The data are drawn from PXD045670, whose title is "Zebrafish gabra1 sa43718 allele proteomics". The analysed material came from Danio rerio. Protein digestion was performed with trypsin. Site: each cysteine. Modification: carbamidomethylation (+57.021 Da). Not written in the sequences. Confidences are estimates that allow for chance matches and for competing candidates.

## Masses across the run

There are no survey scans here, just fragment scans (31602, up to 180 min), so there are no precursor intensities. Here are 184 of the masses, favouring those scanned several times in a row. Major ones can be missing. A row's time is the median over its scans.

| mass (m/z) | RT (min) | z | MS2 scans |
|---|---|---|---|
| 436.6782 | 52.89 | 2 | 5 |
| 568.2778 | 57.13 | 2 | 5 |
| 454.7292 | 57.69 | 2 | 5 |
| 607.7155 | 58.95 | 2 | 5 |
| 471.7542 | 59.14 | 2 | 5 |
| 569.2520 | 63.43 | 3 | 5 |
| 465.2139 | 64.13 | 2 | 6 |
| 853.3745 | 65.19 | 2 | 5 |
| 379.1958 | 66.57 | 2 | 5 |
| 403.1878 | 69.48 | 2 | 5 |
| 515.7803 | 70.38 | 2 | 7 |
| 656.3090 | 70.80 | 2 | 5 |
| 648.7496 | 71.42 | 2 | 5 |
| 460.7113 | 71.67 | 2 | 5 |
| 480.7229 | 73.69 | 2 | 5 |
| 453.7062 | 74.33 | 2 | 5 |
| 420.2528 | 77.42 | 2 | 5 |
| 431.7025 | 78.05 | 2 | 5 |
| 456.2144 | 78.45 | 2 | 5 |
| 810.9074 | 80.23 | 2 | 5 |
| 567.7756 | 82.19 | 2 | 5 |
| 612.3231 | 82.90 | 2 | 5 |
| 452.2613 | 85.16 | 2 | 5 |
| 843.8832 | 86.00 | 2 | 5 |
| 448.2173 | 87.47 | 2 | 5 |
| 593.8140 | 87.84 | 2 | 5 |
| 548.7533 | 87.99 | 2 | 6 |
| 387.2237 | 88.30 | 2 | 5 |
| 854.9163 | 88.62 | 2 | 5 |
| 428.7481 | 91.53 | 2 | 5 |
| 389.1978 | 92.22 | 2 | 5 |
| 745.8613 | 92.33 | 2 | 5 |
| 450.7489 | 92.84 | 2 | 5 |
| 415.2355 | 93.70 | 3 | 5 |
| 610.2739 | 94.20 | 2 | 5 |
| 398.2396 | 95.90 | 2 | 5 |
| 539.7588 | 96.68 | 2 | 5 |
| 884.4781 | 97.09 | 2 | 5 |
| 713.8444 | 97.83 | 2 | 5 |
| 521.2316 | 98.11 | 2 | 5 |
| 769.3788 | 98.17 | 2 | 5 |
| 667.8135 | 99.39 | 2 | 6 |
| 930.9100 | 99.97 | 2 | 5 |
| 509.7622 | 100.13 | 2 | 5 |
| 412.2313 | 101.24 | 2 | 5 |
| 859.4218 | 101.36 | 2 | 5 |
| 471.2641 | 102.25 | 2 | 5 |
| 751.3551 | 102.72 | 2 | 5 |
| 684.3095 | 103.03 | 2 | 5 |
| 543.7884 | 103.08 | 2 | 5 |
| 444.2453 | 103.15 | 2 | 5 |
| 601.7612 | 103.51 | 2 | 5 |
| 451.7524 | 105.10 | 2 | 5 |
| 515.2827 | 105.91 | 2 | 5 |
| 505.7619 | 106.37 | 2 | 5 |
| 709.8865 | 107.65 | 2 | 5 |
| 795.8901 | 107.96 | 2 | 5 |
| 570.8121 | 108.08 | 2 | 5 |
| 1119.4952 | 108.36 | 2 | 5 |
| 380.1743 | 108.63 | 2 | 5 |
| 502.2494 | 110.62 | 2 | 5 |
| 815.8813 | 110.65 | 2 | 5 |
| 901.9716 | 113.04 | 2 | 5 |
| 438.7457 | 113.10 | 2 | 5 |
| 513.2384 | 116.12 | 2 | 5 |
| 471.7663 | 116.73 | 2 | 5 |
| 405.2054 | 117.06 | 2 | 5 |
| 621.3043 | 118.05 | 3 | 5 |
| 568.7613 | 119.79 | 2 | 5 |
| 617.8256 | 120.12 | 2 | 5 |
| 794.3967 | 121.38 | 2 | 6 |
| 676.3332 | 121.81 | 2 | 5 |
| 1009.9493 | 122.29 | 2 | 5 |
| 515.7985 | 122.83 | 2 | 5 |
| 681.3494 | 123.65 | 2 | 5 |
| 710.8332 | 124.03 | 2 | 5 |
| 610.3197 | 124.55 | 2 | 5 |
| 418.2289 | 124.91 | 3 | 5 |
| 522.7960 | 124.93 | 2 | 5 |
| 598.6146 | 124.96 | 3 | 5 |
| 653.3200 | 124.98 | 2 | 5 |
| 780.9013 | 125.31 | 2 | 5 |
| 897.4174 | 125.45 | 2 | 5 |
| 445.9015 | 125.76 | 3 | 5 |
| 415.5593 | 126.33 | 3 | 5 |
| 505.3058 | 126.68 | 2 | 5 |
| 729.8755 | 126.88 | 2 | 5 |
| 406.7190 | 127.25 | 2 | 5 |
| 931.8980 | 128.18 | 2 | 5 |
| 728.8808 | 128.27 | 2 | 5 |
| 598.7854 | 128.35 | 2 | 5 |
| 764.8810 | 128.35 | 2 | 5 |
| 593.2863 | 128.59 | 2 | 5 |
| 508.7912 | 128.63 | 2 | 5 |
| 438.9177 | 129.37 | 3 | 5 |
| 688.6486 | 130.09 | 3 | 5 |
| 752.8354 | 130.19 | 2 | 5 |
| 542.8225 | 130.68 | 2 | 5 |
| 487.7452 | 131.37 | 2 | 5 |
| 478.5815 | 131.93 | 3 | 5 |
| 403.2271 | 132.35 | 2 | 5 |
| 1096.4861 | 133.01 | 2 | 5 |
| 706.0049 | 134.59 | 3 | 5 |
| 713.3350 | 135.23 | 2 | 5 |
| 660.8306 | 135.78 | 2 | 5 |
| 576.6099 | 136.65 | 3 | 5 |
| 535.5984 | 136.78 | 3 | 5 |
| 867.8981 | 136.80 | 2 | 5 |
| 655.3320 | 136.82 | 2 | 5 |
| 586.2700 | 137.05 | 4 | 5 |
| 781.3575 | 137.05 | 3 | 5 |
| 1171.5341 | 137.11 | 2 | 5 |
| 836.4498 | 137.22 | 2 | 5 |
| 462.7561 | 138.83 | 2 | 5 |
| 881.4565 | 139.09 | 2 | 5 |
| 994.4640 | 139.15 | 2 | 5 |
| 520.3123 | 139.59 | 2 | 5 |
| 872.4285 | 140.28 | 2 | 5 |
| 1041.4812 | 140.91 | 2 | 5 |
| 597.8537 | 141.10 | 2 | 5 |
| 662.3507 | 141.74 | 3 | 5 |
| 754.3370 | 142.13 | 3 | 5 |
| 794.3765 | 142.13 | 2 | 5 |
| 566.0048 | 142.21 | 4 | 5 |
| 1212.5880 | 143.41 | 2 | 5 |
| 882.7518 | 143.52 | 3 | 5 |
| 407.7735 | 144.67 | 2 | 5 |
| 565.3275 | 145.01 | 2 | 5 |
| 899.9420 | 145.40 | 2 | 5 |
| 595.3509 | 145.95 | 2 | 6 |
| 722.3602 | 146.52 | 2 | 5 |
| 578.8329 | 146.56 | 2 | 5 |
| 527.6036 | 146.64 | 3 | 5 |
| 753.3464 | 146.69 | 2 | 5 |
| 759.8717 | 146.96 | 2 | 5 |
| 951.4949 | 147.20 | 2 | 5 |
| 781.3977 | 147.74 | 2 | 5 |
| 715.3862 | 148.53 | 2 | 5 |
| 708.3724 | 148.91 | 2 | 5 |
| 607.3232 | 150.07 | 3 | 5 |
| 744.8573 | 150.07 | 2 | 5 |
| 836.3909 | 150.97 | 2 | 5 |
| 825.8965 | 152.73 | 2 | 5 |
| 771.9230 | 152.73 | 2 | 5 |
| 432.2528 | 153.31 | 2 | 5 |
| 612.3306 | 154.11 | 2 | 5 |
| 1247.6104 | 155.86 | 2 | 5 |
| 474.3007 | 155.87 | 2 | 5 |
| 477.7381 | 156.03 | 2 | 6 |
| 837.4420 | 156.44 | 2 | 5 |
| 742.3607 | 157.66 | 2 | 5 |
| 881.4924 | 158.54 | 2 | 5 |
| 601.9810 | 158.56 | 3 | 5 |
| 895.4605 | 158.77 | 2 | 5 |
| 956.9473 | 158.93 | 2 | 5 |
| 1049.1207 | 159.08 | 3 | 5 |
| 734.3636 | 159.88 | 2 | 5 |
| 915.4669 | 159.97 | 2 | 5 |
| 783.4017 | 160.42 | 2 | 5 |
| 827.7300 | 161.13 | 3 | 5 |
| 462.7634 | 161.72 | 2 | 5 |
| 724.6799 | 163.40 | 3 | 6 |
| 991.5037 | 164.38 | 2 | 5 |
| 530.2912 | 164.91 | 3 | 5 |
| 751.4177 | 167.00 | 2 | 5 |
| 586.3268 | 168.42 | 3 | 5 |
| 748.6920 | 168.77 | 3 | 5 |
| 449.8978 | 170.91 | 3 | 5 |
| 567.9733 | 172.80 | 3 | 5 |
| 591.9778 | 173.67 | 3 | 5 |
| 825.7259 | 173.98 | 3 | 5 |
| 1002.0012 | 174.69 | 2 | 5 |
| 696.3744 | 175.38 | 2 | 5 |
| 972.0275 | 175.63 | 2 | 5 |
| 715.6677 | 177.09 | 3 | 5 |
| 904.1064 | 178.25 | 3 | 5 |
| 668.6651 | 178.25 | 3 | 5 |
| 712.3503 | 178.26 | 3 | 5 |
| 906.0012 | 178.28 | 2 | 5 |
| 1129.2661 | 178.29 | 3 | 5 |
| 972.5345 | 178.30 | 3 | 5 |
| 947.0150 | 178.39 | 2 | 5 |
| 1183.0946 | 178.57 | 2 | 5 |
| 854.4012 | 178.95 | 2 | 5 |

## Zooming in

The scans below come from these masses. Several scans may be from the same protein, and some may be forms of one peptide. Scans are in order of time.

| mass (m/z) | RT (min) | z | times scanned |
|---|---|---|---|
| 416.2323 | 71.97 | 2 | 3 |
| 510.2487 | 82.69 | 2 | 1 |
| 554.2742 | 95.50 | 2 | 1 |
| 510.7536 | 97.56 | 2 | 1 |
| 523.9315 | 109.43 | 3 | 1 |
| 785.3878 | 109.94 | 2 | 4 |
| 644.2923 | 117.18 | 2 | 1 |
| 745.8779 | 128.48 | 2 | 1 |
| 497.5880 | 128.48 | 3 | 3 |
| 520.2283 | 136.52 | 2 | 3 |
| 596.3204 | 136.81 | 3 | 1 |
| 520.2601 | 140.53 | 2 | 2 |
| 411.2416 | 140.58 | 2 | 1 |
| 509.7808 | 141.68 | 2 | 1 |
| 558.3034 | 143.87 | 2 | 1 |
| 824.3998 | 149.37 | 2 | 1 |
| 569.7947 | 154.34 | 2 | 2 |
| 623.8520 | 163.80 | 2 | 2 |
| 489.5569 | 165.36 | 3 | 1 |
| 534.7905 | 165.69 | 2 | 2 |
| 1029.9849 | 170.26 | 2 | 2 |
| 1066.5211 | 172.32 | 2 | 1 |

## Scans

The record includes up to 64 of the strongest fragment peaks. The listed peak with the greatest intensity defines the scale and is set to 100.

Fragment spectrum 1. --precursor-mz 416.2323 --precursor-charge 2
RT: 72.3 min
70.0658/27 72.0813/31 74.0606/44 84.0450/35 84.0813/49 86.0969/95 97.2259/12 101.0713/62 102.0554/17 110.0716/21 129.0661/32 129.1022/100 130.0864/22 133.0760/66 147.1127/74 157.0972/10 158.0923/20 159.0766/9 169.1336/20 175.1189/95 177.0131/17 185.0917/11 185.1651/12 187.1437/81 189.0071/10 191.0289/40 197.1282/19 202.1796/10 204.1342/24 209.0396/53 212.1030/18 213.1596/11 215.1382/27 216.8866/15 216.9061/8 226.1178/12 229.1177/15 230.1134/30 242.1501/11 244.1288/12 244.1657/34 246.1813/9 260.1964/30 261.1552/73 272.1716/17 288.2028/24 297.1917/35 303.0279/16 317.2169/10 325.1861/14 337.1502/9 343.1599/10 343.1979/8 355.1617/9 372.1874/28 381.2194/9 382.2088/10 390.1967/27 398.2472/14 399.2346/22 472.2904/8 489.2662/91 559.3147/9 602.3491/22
Best candidate: GATIVENK
ID confidence: firm
Close rivals: nothing close
From: glutamate dehydrogenase [NAD(P)(+)] (glud1b, Q6P3L9)
Annotated peaks:
y1	147.1127
y2	261.1552
y3	390.1967
y4	489.2662
y5	602.3491
b2	129.0661
b3	230.1134
b4	343.1979
y1-H2O	129.1022
y1-NH3	130.0864
y2-NH3	244.1288
y3-H2O	372.1874
b3-H2O	212.1030
b4-H2O	325.1861
a2	101.0713
int VEN	343.1599
Imm-V	72.0813
Imm-T	74.0606
Imm-E-H2O	84.0450
Imm-K-NH3	84.0813
Imm-L/I	86.0969
Imm-E	102.0554

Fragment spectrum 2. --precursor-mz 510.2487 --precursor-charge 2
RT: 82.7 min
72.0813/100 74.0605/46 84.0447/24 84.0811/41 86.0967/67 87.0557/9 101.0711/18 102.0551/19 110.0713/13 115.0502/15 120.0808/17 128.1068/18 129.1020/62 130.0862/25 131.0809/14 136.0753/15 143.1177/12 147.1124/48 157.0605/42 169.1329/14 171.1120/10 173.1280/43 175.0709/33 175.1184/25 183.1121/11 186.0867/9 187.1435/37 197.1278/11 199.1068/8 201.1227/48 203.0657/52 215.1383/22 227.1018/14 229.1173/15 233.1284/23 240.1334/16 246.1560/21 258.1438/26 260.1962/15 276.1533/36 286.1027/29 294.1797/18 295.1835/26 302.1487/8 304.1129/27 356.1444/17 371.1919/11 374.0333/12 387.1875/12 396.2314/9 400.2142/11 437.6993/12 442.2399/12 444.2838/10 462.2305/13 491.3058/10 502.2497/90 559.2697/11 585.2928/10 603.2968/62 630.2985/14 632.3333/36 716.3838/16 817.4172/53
Best candidate: SDTLTPEEK
ID confidence: firm
Close rivals: nothing close
From: Neuronal-specific septin-3 (septin3, A2BGU8)
Annotated peaks:
y1	147.1124
y2	276.1533
y4	502.2497
y5	603.2968
y5++	302.1487
y6	716.3838
b2	203.0657
b3	304.1129
y1-H2O	129.1020
y1-NH3	130.0862
y2-H2O	258.1438
y3-H2O	387.1875
y7-H2O++	400.2142
b3-H2O	286.1027
a2	175.0709
int PEE	356.1444
Imm-T	74.0605
Imm-E-H2O	84.0447
Imm-K-NH3	84.0811
Imm-L/I	86.0967
Imm-E	102.0551

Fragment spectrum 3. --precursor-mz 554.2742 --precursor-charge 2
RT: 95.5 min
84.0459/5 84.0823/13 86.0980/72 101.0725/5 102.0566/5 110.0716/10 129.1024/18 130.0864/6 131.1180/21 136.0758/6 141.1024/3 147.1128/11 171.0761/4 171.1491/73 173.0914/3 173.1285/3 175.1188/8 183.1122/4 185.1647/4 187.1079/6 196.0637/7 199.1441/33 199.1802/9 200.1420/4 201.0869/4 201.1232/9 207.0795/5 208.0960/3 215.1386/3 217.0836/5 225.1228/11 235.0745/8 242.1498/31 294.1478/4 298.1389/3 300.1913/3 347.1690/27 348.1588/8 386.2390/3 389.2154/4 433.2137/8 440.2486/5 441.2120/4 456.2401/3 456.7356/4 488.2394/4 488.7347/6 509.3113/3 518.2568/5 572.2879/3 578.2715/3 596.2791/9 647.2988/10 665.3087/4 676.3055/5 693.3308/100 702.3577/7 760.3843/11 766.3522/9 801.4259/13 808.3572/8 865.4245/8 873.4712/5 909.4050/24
Best candidate: VVTDPYGNSR
ID confidence: firm
Close rivals: nothing close
From: tRNA selenocysteine 1-associated protein 1-like (trnau1apl, Q4KM14)
Annotated peaks:
y1	175.1188
y4	433.2137
y5	596.2791
y6	693.3308
y6++	347.1690
y7	808.3572
y8	909.4050
b2	199.1441
b3	300.1913
y5-H2O	578.2715
y6-NH3	676.3055
a2	171.1491
int VT-CO	173.1285
int VT-H2O	183.1122
int VT	201.1232
int TD	217.0836
Imm-Y	136.0758

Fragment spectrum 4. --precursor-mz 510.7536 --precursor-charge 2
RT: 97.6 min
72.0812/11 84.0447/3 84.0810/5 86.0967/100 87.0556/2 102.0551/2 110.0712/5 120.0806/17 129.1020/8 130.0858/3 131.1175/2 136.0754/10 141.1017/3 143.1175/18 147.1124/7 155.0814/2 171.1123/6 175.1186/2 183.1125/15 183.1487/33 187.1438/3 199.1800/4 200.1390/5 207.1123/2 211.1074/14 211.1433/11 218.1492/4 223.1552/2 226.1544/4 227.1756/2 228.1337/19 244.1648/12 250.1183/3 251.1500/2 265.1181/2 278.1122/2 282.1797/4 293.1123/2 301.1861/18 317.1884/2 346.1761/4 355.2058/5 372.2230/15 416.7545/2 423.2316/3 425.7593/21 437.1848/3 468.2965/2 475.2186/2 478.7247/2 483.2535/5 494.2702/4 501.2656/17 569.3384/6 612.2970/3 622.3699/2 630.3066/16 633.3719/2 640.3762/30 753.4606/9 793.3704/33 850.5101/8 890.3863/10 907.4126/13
Best candidate: LNYEEAGPK
ID confidence: firm
Close rivals: nothing close
From: Embryonic globin beta e2 (hbbe2, Q7T1B0)
Annotated peaks:
y1	147.1124
y2	244.1648
y3	301.1861
y4	372.2230
y5	501.2656
y6	630.3066
y7	793.3704
y8	907.4126
b2	228.1337
y1-H2O	129.1020
y1-NH3	130.0858
y2-H2O	226.1544
y5-H2O	483.2535
y6-H2O	612.2970
y8-NH3	890.3863
b2-NH3	211.1074
a2	200.1390
int GP	155.0814
int NY-CO	250.1183
int YE-CO	265.1181
int NY	278.1122
int YE	293.1123
Imm-E-H2O	84.0447
Imm-K-NH3	84.0810
Imm-L/I	86.0967
Imm-N	87.0556
Imm-E	102.0551
Imm-Y	136.0754
Likely co-fragmented peptide: AVPIATLHAK, 2+, precursor 510.81. Ions: b2 171.1123, y2 218.1492, y3 355.2058, y5 569.3384, y6 640.3762, y7 753.4606, y8 850.5101

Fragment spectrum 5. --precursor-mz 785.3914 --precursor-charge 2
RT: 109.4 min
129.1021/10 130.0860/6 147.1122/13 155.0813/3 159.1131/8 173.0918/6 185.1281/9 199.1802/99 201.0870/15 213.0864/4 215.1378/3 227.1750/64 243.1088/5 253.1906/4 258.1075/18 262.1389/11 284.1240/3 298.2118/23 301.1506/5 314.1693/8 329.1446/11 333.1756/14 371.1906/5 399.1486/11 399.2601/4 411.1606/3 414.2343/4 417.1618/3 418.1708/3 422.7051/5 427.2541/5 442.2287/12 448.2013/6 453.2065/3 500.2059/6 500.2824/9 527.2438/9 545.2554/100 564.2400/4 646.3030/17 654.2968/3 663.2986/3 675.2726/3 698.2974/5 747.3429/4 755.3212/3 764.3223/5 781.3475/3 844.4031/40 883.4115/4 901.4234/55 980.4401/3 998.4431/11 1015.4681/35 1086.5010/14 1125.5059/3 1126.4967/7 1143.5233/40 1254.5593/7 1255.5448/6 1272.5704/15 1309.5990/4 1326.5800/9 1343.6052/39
Best candidate: IIAEGANGPTTPDADK
ID confidence: firm
Close rivals: nothing close
From: glutamate dehydrogenase [NAD(P)(+)] (glud1b, Q6P3L9)
Annotated peaks:
y1	147.1122
y2	262.1389
y3	333.1756
y4	448.2013
y5	545.2554
y6	646.3030
y7	747.3429
y8	844.4031
y8++	422.7051
y9	901.4234
y10	1015.4681
y11	1086.5010
y12	1143.5233
y13	1272.5704
y14	1343.6052
b2	227.1750
b3	298.2118
b4	427.2541
y1-H2O	129.1021
y1-NH3	130.0860
y5-H2O	527.2438
y9-H2O	883.4115
y10-NH3	998.4431
y12-H2O	1125.5059
y12-NH3	1126.4967
y13-H2O	1254.5593
y13-NH3	1255.5448
y14-NH3	1326.5800
y14-H2O++	663.2986
a2	199.1802
a4	399.2601
int GP	155.0813
int AE-CO	173.0918
int IA	185.1281
int AE	201.0870
int PD	213.0864
int GAN	243.1088
int AEG	258.1075
int PDA	284.1240
int IAE	314.1693
int AEGA	329.1446
int IAEG	371.1906
int PDAD	399.1486

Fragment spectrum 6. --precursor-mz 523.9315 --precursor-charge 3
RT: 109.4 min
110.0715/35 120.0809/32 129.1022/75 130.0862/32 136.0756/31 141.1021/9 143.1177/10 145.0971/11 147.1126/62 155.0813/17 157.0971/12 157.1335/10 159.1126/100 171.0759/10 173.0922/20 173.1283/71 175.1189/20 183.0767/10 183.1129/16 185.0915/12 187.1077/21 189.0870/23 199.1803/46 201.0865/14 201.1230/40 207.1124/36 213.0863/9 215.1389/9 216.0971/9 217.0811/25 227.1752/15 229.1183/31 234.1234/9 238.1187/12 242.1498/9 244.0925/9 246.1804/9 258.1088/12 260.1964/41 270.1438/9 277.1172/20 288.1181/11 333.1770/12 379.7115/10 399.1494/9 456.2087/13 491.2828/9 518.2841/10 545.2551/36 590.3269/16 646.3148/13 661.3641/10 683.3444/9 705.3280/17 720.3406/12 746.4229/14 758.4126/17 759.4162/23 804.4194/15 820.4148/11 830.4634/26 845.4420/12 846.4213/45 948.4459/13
Same neutral mass as scan 5, in a different charge state and at about the same time. Shared peaks include that scan's b2, y1, y3 and y5.
Best candidate: IIAEGANGPTTPDADK
ID confidence: good
Close rivals: nothing close
From: glutamate dehydrogenase [NAD(P)(+)] (glud1b, Q6P3L9)
Annotated peaks:
y1	147.1126
y3	333.1770
y5	545.2551
b2	227.1752
y1-H2O	129.1022
y1-NH3	130.0862
y15-NH3++	720.3406
a2	199.1803

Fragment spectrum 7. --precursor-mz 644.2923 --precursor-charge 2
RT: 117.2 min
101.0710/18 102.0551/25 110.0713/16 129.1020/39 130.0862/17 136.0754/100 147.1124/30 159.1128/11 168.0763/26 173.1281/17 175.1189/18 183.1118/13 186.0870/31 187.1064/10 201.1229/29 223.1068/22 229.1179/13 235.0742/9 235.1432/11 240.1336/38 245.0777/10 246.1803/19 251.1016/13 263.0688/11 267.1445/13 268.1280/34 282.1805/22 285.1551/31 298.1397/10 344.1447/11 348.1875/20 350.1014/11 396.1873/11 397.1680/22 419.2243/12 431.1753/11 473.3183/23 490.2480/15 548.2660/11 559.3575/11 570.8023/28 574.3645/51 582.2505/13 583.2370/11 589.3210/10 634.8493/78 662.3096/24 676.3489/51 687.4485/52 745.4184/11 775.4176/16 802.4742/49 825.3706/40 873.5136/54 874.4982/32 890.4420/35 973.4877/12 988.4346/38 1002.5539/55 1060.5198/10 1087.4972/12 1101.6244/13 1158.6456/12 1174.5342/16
Best candidate: YSM[+15.9949]DVSVDEVK
ID confidence: firm
Close rivals: nothing close
From: glutamate dehydrogenase [NAD(P)(+)] (glud1b, Q6P3L9)
Annotated peaks:
y1	147.1124
y2	246.1803
y4	490.2480
y5	589.3210
y6	676.3489
y7	775.4176
y8	890.4420
b2	251.1016
y1-H2O	129.1020
y1-NH3	130.0862
a2	223.1068
int VDE	344.1447
int SM[+15.9949]D	350.1014
int SVDE	431.1753
Imm-E	102.0551
Imm-Y	136.0754
Likely co-fragmented peptide: QGVEADITGLRK, 2+, precursor 643.86. Ions: b2 186.0870, b3 285.1551, y4 473.3183, y5 574.3645, y6 687.4485, y7 802.4742, y8 873.5136, y9 1002.5539, y10 1101.6244, y11 1158.6456

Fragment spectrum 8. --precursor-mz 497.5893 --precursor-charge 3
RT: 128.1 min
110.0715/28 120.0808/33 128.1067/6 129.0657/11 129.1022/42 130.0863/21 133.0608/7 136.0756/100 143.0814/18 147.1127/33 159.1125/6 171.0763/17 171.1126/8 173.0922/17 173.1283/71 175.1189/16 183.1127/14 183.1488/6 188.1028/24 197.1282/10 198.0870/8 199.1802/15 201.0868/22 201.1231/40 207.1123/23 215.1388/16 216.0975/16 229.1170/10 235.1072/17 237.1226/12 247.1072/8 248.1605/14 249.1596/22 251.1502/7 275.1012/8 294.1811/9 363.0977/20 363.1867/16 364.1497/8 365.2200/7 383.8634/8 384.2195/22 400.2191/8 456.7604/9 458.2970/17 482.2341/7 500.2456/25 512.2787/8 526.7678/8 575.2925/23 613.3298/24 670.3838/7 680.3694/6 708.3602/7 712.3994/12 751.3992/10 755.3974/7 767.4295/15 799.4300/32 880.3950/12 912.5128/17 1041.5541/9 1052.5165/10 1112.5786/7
Best candidate: NTYAELSVLHSEK
ID confidence: firm
Close rivals: nothing close
From: Embryonic globin beta e2 (hbbe2, Q7T1B0)
Annotated peaks:
y1	147.1127
y3	363.1867
y4	500.2456
y5	613.3298
y6	712.3994
y7	799.4300
y7++	400.2191
y8	912.5128
y8++	456.7604
y9	1041.5541
b2	216.0975
y1-H2O	129.1022
y1-NH3	130.0863
y3-H2O++	173.0922
y4-H2O	482.2341
y9-H2O++	512.2787
b2-H2O	198.0870
a2	188.1028
int YAE	364.1497
Imm-H	110.0715
Imm-Y	136.0756

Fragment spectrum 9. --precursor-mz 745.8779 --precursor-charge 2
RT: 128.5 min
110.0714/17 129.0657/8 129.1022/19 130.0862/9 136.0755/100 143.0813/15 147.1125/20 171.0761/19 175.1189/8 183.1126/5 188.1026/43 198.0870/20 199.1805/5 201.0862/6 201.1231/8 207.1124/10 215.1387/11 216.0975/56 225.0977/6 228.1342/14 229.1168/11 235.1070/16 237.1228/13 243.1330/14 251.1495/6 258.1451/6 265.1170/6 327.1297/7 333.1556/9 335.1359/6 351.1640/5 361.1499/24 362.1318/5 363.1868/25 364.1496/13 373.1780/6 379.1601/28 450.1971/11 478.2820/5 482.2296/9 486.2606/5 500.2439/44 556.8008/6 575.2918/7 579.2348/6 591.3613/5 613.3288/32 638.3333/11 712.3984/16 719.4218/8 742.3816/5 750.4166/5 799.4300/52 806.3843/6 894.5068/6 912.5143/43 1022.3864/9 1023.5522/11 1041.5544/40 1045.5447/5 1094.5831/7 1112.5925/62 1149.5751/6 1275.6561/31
Same neutral mass as scan 8, at another charge and at about the same time. Shared peaks include that scan's y1, y3, y4, y5, y6, y7, y8 and y9.
Best candidate: NTYAELSVLHSEK
ID confidence: firm
Close rivals: nothing close
From: Embryonic globin beta e2 (hbbe2, Q7T1B0)
Annotated peaks:
y1	147.1125
y3	363.1868
y4	500.2439
y5	613.3288
y6	712.3984
y7	799.4300
y8	912.5143
y9	1041.5544
y10	1112.5925
y10++	556.8008
y11	1275.6561
y11++	638.3333
b2	216.0975
b3	379.1601
b4	450.1971
b5	579.2348
y1-H2O	129.1022
y1-NH3	130.0862
y2-H2O	258.1451
y4-H2O	482.2296
y8-H2O	894.5068
y9-H2O	1023.5522
y10-H2O	1094.5831
b2-H2O	198.0870
b3-H2O	361.1499
b3-NH3	362.1318
a2	188.1026
a3	351.1640
int LS-H2O	183.1126
int AE	201.0862
int LS	201.1231
int YA-CO	207.1124
int EL-CO	215.1387
int HS	225.0977
int YA	235.1070
int TY-CO	237.1228
int EL	243.1330
int LH	251.1495
int TY	265.1170
int YAE	364.1496
Imm-H	110.0714
Imm-Y	136.0755

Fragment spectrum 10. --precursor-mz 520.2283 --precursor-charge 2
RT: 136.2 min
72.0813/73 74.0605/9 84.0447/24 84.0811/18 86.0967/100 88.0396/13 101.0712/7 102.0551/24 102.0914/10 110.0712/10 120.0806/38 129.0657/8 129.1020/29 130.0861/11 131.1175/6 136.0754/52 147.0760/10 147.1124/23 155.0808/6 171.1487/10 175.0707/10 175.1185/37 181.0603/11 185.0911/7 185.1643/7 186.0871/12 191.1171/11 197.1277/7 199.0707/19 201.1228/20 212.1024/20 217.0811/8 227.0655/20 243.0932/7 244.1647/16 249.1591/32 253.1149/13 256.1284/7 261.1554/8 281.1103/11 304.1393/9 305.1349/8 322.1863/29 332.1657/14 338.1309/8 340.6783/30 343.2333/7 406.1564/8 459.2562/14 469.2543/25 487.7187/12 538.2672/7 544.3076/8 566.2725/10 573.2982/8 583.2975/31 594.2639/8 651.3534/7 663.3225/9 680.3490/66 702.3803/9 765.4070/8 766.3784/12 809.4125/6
Best candidate: EDDPNFFR
ID confidence: firm
Close rivals: nothing close
From: glutamate dehydrogenase [NAD(P)(+)] (glud1b, Q6P3L9)
Annotated peaks:
y1	175.1185
y2	322.1863
y3	469.2543
y4	583.2975
y5	680.3490
y5++	340.6783
y4-NH3	566.2725
y5-NH3	663.3225
y5-NH3++	332.1657
b2-H2O	227.0655
a1	102.0551
a2	217.0811
Imm-E-H2O	84.0447
Imm-D	88.0396
Imm-F	120.0806

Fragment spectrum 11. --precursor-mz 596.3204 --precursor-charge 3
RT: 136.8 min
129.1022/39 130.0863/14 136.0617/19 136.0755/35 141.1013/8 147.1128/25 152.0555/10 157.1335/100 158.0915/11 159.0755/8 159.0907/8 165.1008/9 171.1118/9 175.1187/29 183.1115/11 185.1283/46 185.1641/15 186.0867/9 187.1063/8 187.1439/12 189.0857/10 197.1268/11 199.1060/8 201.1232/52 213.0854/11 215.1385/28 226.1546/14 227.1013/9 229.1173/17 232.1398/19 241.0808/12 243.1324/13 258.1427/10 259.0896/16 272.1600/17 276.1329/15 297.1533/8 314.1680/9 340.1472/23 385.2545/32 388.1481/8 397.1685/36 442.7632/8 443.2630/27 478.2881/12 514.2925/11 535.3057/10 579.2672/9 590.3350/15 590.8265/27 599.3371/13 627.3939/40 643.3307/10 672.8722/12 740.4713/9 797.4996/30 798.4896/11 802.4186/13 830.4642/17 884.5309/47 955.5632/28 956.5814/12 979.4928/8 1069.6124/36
Best candidate: ALEEFQNASGLGGKPIR
ID confidence: firm
Close rivals: nothing close
From: tRNA selenocysteine 1-associated protein 1-like (trnau1apl, Q4KM14)
Annotated peaks:
y1	175.1187
y3	385.2545
y6	627.3939
y7	740.4713
y8	797.4996
y9	884.5309
y9++	442.7632
y10	955.5632
y10++	478.2881
y11	1069.6124
y11++	535.3057
y12++	599.3371
y13++	672.8722
b2	185.1283
b3	314.1680
y1-NH3	158.0915
y12-H2O++	590.3350
y12-NH3++	590.8265
a2	157.1335
int AS	159.0755
int GL	171.1118
int NA	186.0867
int LE-CO	215.1385
int KP	226.1546
int EE-H2O	241.0808
int LE	243.1324
int SGL	258.1427
int EE	259.0896
int FQ	276.1329

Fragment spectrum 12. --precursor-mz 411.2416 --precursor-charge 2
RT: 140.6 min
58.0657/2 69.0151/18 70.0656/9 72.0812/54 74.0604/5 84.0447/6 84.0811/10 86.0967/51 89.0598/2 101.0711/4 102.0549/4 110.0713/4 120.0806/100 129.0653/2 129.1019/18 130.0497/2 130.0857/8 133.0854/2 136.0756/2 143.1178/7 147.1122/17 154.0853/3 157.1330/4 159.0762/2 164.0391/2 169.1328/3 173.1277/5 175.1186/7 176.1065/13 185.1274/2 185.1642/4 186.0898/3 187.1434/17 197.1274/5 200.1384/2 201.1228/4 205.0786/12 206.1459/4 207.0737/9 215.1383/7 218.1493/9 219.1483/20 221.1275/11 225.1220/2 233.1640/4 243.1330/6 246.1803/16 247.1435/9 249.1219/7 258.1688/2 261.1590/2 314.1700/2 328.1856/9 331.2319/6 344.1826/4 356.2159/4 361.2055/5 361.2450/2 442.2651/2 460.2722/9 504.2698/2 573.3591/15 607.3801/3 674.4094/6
Best candidate: FTIELAK
ID confidence: good
Close rivals: nothing close
From: glutamate dehydrogenase [NAD(P)(+)] (glud1b, Q6P3L9)
Annotated peaks:
y1	147.1122
y2	218.1493
y3	331.2319
y4	460.2722
y5	573.3591
y6	674.4094
b2	249.1219
y1-H2O	129.1019
y1-NH3	130.0857
y2-H2O	200.1384
y2-NH3	201.1228
y4-H2O	442.2651
a2	221.1275
int LA-CO	157.1330
int LA	185.1274
int TI-CO	187.1434
int TI-H2O	197.1274
int TI	215.1383
int IE-H2O	225.1220
int IE	243.1330
int ELA	314.1700
int TIE	344.1826
int IEL	356.2159
Imm-T	74.0604
Imm-E-H2O	84.0447
Imm-K-NH3	84.0811
Imm-L/I	86.0967
Imm-E	102.0549
Imm-F	120.0806

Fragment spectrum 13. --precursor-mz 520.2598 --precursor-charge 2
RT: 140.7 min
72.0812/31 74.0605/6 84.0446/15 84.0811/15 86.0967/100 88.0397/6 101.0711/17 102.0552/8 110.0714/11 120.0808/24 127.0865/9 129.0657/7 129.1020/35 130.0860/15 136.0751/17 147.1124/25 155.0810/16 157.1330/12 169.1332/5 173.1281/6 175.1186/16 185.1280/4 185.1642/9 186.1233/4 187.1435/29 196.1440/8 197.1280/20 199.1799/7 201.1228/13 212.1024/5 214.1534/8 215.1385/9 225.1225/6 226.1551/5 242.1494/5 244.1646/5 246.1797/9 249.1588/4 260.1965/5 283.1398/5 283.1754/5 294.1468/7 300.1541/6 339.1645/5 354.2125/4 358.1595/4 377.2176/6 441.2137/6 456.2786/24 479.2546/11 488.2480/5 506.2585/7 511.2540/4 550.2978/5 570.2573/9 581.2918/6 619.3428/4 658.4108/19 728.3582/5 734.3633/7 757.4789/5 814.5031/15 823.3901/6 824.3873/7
Best candidate: QLDIEFM[+15.9949]K
ID confidence: firm
Close rivals: nothing close
From: Neuronal-specific septin-3 (septin3, A2BGU8)
Annotated peaks:
y1	147.1124
y2	294.1468
y3	441.2137
y4	570.2573
b2	242.1494
y1-H2O	129.1020
y1-NH3	130.0860
y3-CH4SO	377.2176
y4-CH4SO	506.2585
y5-CH4SO	619.3428
b2-NH3	225.1225
b3-H2O	339.1645
b5-H2O	581.2918
b6-H2O	728.3582
a1	101.0711
a2	214.1534
prec-H2O++	511.2540
int DIE	358.1595
Imm-E-H2O	84.0446
Imm-K-NH3	84.0811
Imm-L/I	86.0967
Imm-D	88.0397
Imm-E	102.0552
Imm-F	120.0808
Likely co-fragmented peptide: AGPGVGELIVK, 2+, precursor 520.31. Ions: b2 129.0657, y2 246.1797, b4 283.1398, y6 658.4108, y7 757.4789, y8 814.5031

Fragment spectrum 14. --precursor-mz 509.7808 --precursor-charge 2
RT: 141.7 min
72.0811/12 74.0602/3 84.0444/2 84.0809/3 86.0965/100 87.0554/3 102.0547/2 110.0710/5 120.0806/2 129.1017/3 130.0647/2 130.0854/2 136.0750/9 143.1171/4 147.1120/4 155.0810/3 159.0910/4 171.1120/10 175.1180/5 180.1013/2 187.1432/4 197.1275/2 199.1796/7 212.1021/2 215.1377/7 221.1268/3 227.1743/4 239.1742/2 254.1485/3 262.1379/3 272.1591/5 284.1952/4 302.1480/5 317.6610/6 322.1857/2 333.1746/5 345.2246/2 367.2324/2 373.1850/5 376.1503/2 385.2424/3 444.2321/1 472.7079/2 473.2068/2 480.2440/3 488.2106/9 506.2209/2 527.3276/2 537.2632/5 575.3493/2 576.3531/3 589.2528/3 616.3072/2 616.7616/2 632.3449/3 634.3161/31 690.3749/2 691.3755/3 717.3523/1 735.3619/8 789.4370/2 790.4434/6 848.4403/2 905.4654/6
Best candidate: LGLTPGFADK
ID confidence: firm
Close rivals: nothing close
From: glutamate dehydrogenase [NAD(P)(+)] (glud1b, Q6P3L9)
Annotated peaks:
y1	147.1120
y2	262.1379
y3	333.1746
y4	480.2440
y5	537.2632
y6	634.3161
y6++	317.6610
y7	735.3619
y8	848.4403
y9	905.4654
b2	171.1120
b3	284.1952
b4	385.2424
y1-H2O	129.1017
y1-NH3	130.0854
y6-H2O	616.3072
y7-H2O	717.3523
y9-H2O++	444.2321
b4-H2O	367.2324
a2	143.1171
int PG	155.0810
int LT-CO	187.1432
int LT-H2O	197.1275
int LT	215.1377
int GLT-H2O	254.1485
int GLT	272.1591
int PGF	302.1480
int PGFA	373.1850
int PGFAD	488.2106
Imm-T	74.0602
Imm-K-NH3	84.0809
Imm-L/I	86.0965
Imm-F	120.0806

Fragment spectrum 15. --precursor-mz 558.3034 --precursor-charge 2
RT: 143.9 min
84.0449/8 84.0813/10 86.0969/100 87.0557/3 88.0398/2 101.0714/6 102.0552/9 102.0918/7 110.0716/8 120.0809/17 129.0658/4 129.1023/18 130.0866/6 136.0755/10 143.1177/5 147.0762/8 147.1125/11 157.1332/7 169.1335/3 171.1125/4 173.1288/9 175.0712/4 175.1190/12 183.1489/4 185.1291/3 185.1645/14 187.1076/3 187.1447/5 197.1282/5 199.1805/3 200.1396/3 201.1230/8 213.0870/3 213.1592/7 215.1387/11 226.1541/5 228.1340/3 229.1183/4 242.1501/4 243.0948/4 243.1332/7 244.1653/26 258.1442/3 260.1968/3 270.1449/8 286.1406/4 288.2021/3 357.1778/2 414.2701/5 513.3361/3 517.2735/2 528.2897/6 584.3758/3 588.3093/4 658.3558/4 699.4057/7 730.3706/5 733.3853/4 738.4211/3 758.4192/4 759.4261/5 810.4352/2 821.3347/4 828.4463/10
Best candidate: SSLEDAVGLPK
ID confidence: firm
Close rivals: nothing close
From: Glutamate carboxypeptidase 2 (naalad2, Q7ZUD9)
Annotated peaks:
y1	147.1125
y2	244.1653
y4	414.2701
y5	513.3361
y6	584.3758
y7	699.4057
y8	828.4463
b2	175.0712
y1-H2O	129.1023
y1-NH3	130.0866
y2-H2O	226.1541
y8-H2O	810.4352
b3-H2O	270.1449
a2	147.0762
int AVG	228.1340
int DAV	286.1406
Imm-E-H2O	84.0449
Imm-K-NH3	84.0813
Imm-L/I	86.0969
Imm-D	88.0398
Imm-E	102.0552

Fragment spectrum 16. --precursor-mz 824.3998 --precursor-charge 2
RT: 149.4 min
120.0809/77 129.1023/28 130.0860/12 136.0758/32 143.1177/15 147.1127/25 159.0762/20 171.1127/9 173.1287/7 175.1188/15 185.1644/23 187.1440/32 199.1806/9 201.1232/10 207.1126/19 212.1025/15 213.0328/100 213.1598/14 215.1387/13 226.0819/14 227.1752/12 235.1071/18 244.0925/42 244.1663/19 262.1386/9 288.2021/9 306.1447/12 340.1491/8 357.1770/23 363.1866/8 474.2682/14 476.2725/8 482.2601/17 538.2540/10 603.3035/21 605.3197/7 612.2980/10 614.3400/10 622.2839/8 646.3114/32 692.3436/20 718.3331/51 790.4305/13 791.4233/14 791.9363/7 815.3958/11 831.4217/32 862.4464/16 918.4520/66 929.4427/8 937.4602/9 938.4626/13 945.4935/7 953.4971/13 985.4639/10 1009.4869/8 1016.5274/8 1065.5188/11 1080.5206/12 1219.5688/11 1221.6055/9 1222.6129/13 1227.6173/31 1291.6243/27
Best candidate: QDLPNAM[+15.9949]AVSELTDK
ID confidence: firm
Close rivals: nothing close
From: ADP-ribosylation factor (arf5, Q7ZUW4)
Annotated peaks:
y1	147.1127
y2	262.1386
y3	363.1866
y4	476.2725
y5	605.3197
y6	692.3436
y7	791.4233
y8	862.4464
y9	1009.4869
y10	1080.5206
y12	1291.6243
y12++	646.3114
b2	244.0925
b3	357.1770
y1-H2O	129.1023
y1-NH3	130.0860
y9-CH4SO	945.4935
y10-CH4SO	1016.5274
y12-CH4SO	1227.6173
b2-H2O	226.0819
b3-NH3	340.1491
b6-NH3	622.2839
b12-CH4SO	1221.6055
prec-H2O++	815.3958
b12-CH4SO 13C	1222.6129

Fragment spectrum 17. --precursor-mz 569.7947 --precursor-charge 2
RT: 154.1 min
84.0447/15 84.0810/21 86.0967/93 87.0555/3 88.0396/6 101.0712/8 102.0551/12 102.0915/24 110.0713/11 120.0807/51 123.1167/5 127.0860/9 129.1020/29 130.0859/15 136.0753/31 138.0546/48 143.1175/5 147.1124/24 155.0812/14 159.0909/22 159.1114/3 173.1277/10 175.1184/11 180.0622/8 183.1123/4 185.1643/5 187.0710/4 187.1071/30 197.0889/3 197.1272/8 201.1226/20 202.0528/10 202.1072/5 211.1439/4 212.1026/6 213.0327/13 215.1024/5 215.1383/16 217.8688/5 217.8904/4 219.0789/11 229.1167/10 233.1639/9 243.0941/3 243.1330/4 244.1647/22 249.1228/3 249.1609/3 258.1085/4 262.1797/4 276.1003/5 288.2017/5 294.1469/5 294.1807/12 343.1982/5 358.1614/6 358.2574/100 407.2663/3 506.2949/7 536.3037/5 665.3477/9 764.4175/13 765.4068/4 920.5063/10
Best candidate: AM[+15.9949]GVVEELFK
ID confidence: firm
Close rivals: nothing close
From: Laminin subunit beta-2 isoform X1 (lamb2, A0A8M2B8V2)
Annotated peaks:
y1	147.1124
y2	294.1807
y3	407.2663
y4	536.3037
y5	665.3477
y6	764.4175
y8	920.5063
b2	219.0789
b3	276.1003
y1-H2O	129.1020
y1-NH3	130.0859
b2-CH4SO	155.0812
b3-CH4SO	212.1026
int VEE	358.1614
Imm-E-H2O	84.0447
Imm-K-NH3	84.0810
Imm-L/I	86.0967
Imm-E	102.0551
Imm-F	120.0807

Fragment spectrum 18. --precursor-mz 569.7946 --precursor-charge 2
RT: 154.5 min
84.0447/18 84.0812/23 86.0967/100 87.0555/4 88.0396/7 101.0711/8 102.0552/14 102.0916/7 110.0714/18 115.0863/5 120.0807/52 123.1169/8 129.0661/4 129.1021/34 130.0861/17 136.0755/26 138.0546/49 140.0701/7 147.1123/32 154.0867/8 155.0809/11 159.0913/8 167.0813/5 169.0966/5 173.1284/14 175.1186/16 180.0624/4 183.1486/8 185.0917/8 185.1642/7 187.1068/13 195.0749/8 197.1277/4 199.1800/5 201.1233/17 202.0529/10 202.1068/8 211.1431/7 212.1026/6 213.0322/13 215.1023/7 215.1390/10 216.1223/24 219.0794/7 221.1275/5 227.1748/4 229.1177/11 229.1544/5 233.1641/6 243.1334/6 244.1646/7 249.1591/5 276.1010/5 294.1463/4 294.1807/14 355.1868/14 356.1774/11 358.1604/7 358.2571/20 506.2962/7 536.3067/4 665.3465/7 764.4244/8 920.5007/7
The same precursor as scan 17 and at about the same time. The peaks in common include scan 17's b2, b3, y1, y2, y4, y5, y6 and y8.
Best candidate: AM[+15.9949]GVVEELFK
ID confidence: firm
Close rivals: nothing close
From: Laminin subunit beta-2 isoform X1 (lamb2, A0A8M2B8V2)
Annotated peaks:
y1	147.1123
y2	294.1807
y4	536.3067
y5	665.3465
y6	764.4244
y8	920.5007
b2	219.0794
b3	276.1010
y1-H2O	129.1021
y1-NH3	130.0861
b2-CH4SO	155.0809
b3-CH4SO	212.1026
int VEE	358.1604
Imm-E-H2O	84.0447
Imm-K-NH3	84.0812
Imm-L/I	86.0967
Imm-E	102.0552
Imm-F	120.0807

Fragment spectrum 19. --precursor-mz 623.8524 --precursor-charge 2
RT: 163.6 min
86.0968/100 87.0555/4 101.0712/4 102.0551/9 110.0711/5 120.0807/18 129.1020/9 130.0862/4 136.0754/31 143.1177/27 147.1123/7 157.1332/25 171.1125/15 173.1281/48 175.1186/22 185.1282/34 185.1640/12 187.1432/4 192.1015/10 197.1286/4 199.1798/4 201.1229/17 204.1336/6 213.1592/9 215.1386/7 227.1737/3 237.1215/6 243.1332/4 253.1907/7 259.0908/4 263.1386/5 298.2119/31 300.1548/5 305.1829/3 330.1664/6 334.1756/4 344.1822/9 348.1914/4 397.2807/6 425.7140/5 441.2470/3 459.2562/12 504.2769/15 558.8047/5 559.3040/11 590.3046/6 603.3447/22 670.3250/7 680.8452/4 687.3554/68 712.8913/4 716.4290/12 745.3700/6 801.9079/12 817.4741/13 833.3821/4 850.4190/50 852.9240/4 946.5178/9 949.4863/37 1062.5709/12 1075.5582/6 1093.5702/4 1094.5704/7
Best candidate: ALIVYPWTQR
ID confidence: firm
Close rivals: nothing close
From: Embryonic globin beta e2 (hbbe2, Q7T1B0)
Annotated peaks:
y1	175.1186
y4	590.3046
y5	687.3554
y5++	344.1822
y6	850.4190
y6++	425.7140
y7	949.4863
y8	1062.5709
b2	185.1282
b3	298.2119
b4	397.2807
y5-NH3	670.3250
a2	157.1332
int IV-CO	185.1640
int LI-CO	199.1798
int IV	213.1592
int LI	227.1737
int VY	263.1386
Imm-L/I	86.0968
Imm-Q	101.0712
Imm-Y	136.0754

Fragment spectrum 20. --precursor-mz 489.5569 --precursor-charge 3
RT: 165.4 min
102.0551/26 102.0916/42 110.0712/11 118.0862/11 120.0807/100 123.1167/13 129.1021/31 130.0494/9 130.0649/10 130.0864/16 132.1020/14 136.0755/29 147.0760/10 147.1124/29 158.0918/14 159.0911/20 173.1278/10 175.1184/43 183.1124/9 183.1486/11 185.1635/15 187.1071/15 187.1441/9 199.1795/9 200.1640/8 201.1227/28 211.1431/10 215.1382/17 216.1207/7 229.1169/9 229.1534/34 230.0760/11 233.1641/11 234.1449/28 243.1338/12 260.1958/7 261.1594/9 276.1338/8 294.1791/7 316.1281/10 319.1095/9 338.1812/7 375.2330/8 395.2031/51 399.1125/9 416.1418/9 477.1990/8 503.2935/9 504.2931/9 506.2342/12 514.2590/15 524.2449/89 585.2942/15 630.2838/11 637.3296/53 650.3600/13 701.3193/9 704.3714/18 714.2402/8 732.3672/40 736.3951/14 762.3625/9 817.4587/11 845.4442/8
Best candidate: DNGEWEVIEGYR
ID confidence: firm
Close rivals: nothing close
From: glutamate dehydrogenase [NAD(P)(+)] (glud1b, Q6P3L9)
Annotated peaks:
y1	175.1184
y2	338.1812
y3	395.2031
y4	524.2449
y5	637.3296
y6	736.3951
b2	230.0760
b4	416.1418
y1-NH3	158.0918
y4-H2O	506.2342
b4-NH3	399.1125
b6-NH3	714.2402
Imm-E	102.0551
Imm-Y	136.0755
Imm-W	159.0911

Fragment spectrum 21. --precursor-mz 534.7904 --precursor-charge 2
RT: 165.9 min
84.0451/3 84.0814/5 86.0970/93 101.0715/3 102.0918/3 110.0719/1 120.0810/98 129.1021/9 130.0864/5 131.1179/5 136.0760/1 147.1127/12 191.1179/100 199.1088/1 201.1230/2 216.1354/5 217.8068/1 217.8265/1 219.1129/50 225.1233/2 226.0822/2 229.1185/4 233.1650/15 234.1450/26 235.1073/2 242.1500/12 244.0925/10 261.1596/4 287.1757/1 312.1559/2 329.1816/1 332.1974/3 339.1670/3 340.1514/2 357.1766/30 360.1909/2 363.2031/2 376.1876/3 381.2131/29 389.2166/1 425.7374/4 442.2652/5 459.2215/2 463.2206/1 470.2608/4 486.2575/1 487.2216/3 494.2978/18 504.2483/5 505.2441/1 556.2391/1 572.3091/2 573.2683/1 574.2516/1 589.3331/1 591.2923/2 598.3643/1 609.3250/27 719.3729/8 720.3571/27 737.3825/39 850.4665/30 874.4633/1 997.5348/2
Best candidate: AFIQDIFSK
ID confidence: firm
Close rivals: nothing close
From: Embryonic globin beta e2 (hbbe2, Q7T1B0)
Annotated peaks:
y1	147.1127
y2	234.1450
y3	381.2131
y4	494.2978
y5	609.3250
y6	737.3825
y7	850.4665
y7++	425.7374
y8	997.5348
b2	219.1129
b3	332.1974
y1-H2O	129.1021
y1-NH3	130.0864
y2-H2O	216.1354
y3-H2O	363.2031
y6-H2O	719.3729
y6-NH3	720.3571
y6-H2O++	360.1909
a2	191.1179
int DI-CO	201.1230
int DI	229.1185
int FI-CO	233.1650
int FS	235.1073
int IQ	242.1500
int QD	244.0925
int FI	261.1596
int IQD	357.1766
int DIF	376.1876
int FIQ	389.2166
int DIFS	463.2206
int IQDI	470.2608
int FIQD	504.2483
Imm-Q-NH3	84.0451
Imm-K-NH3	84.0814
Imm-L/I	86.0970
Imm-Q	101.0715
Imm-F	120.0810

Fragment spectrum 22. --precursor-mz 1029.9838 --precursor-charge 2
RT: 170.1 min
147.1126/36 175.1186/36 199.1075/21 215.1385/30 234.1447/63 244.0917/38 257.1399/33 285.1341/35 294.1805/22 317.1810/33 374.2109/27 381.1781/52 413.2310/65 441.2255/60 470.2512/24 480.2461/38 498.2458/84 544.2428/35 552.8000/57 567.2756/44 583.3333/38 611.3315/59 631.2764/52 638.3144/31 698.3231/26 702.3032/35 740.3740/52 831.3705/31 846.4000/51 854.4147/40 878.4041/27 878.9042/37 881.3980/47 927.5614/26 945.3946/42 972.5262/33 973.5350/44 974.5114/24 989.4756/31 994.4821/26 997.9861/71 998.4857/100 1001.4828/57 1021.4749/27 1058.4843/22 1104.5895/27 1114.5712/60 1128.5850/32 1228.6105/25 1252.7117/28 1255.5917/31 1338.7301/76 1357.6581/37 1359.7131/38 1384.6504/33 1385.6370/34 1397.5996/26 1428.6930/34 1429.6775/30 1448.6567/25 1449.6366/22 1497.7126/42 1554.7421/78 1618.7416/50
Best candidate: GVFHGIENFINEASYM[+15.9949]SK
ID confidence: firm
Close rivals: nothing close
From: glutamate dehydrogenase [NAD(P)(+)] (glud1b, Q6P3L9)
Annotated peaks:
y1	147.1126
y2	234.1447
y3	381.1781
y4	544.2428
y5	631.2764
y8	945.3946
y9	1058.4843
y14	1618.7416
y15++	878.4041
b4	441.2255
b5	498.2458
b6	611.3315
b7	740.3740
b8	854.4147
b9	1001.4828
b10	1114.5712
b11	1228.6105
b12	1357.6581
b13	1428.6930
y3-CH4SO	317.1810
y4-CH4SO	480.2461
y5-CH4SO	567.2756
y6-CH4SO	638.3144
y8-CH4SO	881.3980
y9-CH4SO	994.4821
y11-CH4SO	1255.5917
y14-CH4SO	1554.7421
y15-CH4SO++	846.4000
b14-H2O	1497.7126
a4	413.2310
a5	470.2512
a6	583.3333
prec-CH4SO++	997.9861
prec-NH3++	1021.4749
int EN	244.0917
int FH-CO	257.1399
int FH	285.1341
y15++ 13C	878.9042
prec-CH4SO++ 13C	998.4857

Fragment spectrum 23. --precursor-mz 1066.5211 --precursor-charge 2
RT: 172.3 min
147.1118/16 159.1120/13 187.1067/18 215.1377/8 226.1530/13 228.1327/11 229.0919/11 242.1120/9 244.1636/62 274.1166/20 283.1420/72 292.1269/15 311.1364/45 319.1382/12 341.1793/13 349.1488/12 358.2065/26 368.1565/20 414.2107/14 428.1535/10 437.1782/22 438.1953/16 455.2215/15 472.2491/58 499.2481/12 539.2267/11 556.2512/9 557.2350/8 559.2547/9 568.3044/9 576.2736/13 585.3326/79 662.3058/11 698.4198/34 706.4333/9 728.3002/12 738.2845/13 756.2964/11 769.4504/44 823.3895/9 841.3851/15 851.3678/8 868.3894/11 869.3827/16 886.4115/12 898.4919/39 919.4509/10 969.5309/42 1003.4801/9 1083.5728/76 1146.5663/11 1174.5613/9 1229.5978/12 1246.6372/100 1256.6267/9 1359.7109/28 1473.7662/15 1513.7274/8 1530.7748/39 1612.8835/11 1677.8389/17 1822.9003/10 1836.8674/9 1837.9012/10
Best candidate: YFGSFGNLYNAEAIINNPK
ID confidence: good
Close rivals: nothing close
From: Embryonic globin beta e2 (hbbe2, Q7T1B0)
Annotated peaks:
y1	147.1118
y2	244.1636
y3	358.2065
y4	472.2491
y5	585.3326
y6	698.4198
y7	769.4504
y8	898.4919
y9	969.5309
y10	1083.5728
y11	1246.6372
y12	1359.7109
y13	1473.7662
y14	1530.7748
y15	1677.8389
b2	311.1364
b3	368.1565
b8	886.4115
y2-H2O	226.1530
y3-NH3	341.1793
y4-NH3	455.2215
y5-NH3	568.3044
y11-NH3	1229.5978
b4-H2O	437.1782
b7-NH3	756.2964
b8-H2O	868.3894
b8-NH3	869.3827
a2	283.1420
int NL	228.1327
int NN	229.0919
int FGS-H2O	274.1166
int FGS	292.1269
int FGN	319.1382
int YNA	349.1488

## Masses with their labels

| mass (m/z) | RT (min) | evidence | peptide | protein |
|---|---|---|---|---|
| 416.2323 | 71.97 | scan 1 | GATIVENK | glud1b |
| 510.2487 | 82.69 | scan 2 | SDTLTPEEK | septin3 |
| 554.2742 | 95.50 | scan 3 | VVTDPYGNSR | trnau1apl |
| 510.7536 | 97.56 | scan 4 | LNYEEAGPK | hbbe2 |
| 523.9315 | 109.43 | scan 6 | IIAEGANGPTTPDADK | glud1b |
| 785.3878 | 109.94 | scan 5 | IIAEGANGPTTPDADK | glud1b |
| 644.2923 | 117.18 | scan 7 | YSM[+15.9949]DVSVDEVK | glud1b |
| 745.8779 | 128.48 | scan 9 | NTYAELSVLHSEK | hbbe2 |
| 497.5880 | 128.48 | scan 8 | NTYAELSVLHSEK | hbbe2 |
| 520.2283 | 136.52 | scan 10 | EDDPNFFR | glud1b |
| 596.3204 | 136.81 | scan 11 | ALEEFQNASGLGGKPIR | trnau1apl |
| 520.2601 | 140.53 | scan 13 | QLDIEFM[+15.9949]K | septin3 |
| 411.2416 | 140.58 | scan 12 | FTIELAK | glud1b |
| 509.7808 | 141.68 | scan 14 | LGLTPGFADK | glud1b |
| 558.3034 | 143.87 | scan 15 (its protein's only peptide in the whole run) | SSLEDAVGLPK | naalad2 (rests on one peptide) |
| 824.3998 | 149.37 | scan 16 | QDLPNAM[+15.9949]AVSELTDK | arf5 |
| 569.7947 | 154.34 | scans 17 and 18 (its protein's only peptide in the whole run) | AM[+15.9949]GVVEELFK | lamb2 (rests on one peptide) |
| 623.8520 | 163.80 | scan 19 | ALIVYPWTQR | hbbe2 |
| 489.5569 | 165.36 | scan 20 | DNGEWEVIEGYR | glud1b |
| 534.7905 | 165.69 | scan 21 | AFIQDIFSK | hbbe2 |
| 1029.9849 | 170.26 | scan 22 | GVFHGIENFINEASYM[+15.9949]SK | glud1b |
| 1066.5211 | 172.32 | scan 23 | YFGSFGNLYNAEAIINNPK | hbbe2 |

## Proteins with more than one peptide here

- Scans 1, 5, 6, 7, 10, 12, 14, 20 and 22: 8 peptides of glutamate dehydrogenase [NAD(P)(+)] (glud1b, Q6P3L9). These scans cover residues 45-52, 61-68, 109-120, 136-146, 189-195, 259-286 and 384-399 of its 542 residues.
- Scans 2 and 13: 2 peptides of Neuronal-specific septin-3 (septin3, A2BGU8). These scans cover residues 199-206 and 221-229 of its 361 residues.
- Scans 3 and 11: 2 peptides of tRNA selenocysteine 1-associated protein 1-like (trnau1apl, Q4KM14). These scans cover residues 131-140 and 156-172 of its 316 residues.
- Scans 4, 8, 9, 19, 21 and 23: 5 peptides of Embryonic globin beta e2 (hbbe2, Q7T1B0). These scans cover residues 10-27, 32-60 and 84-96 of its 147 residues.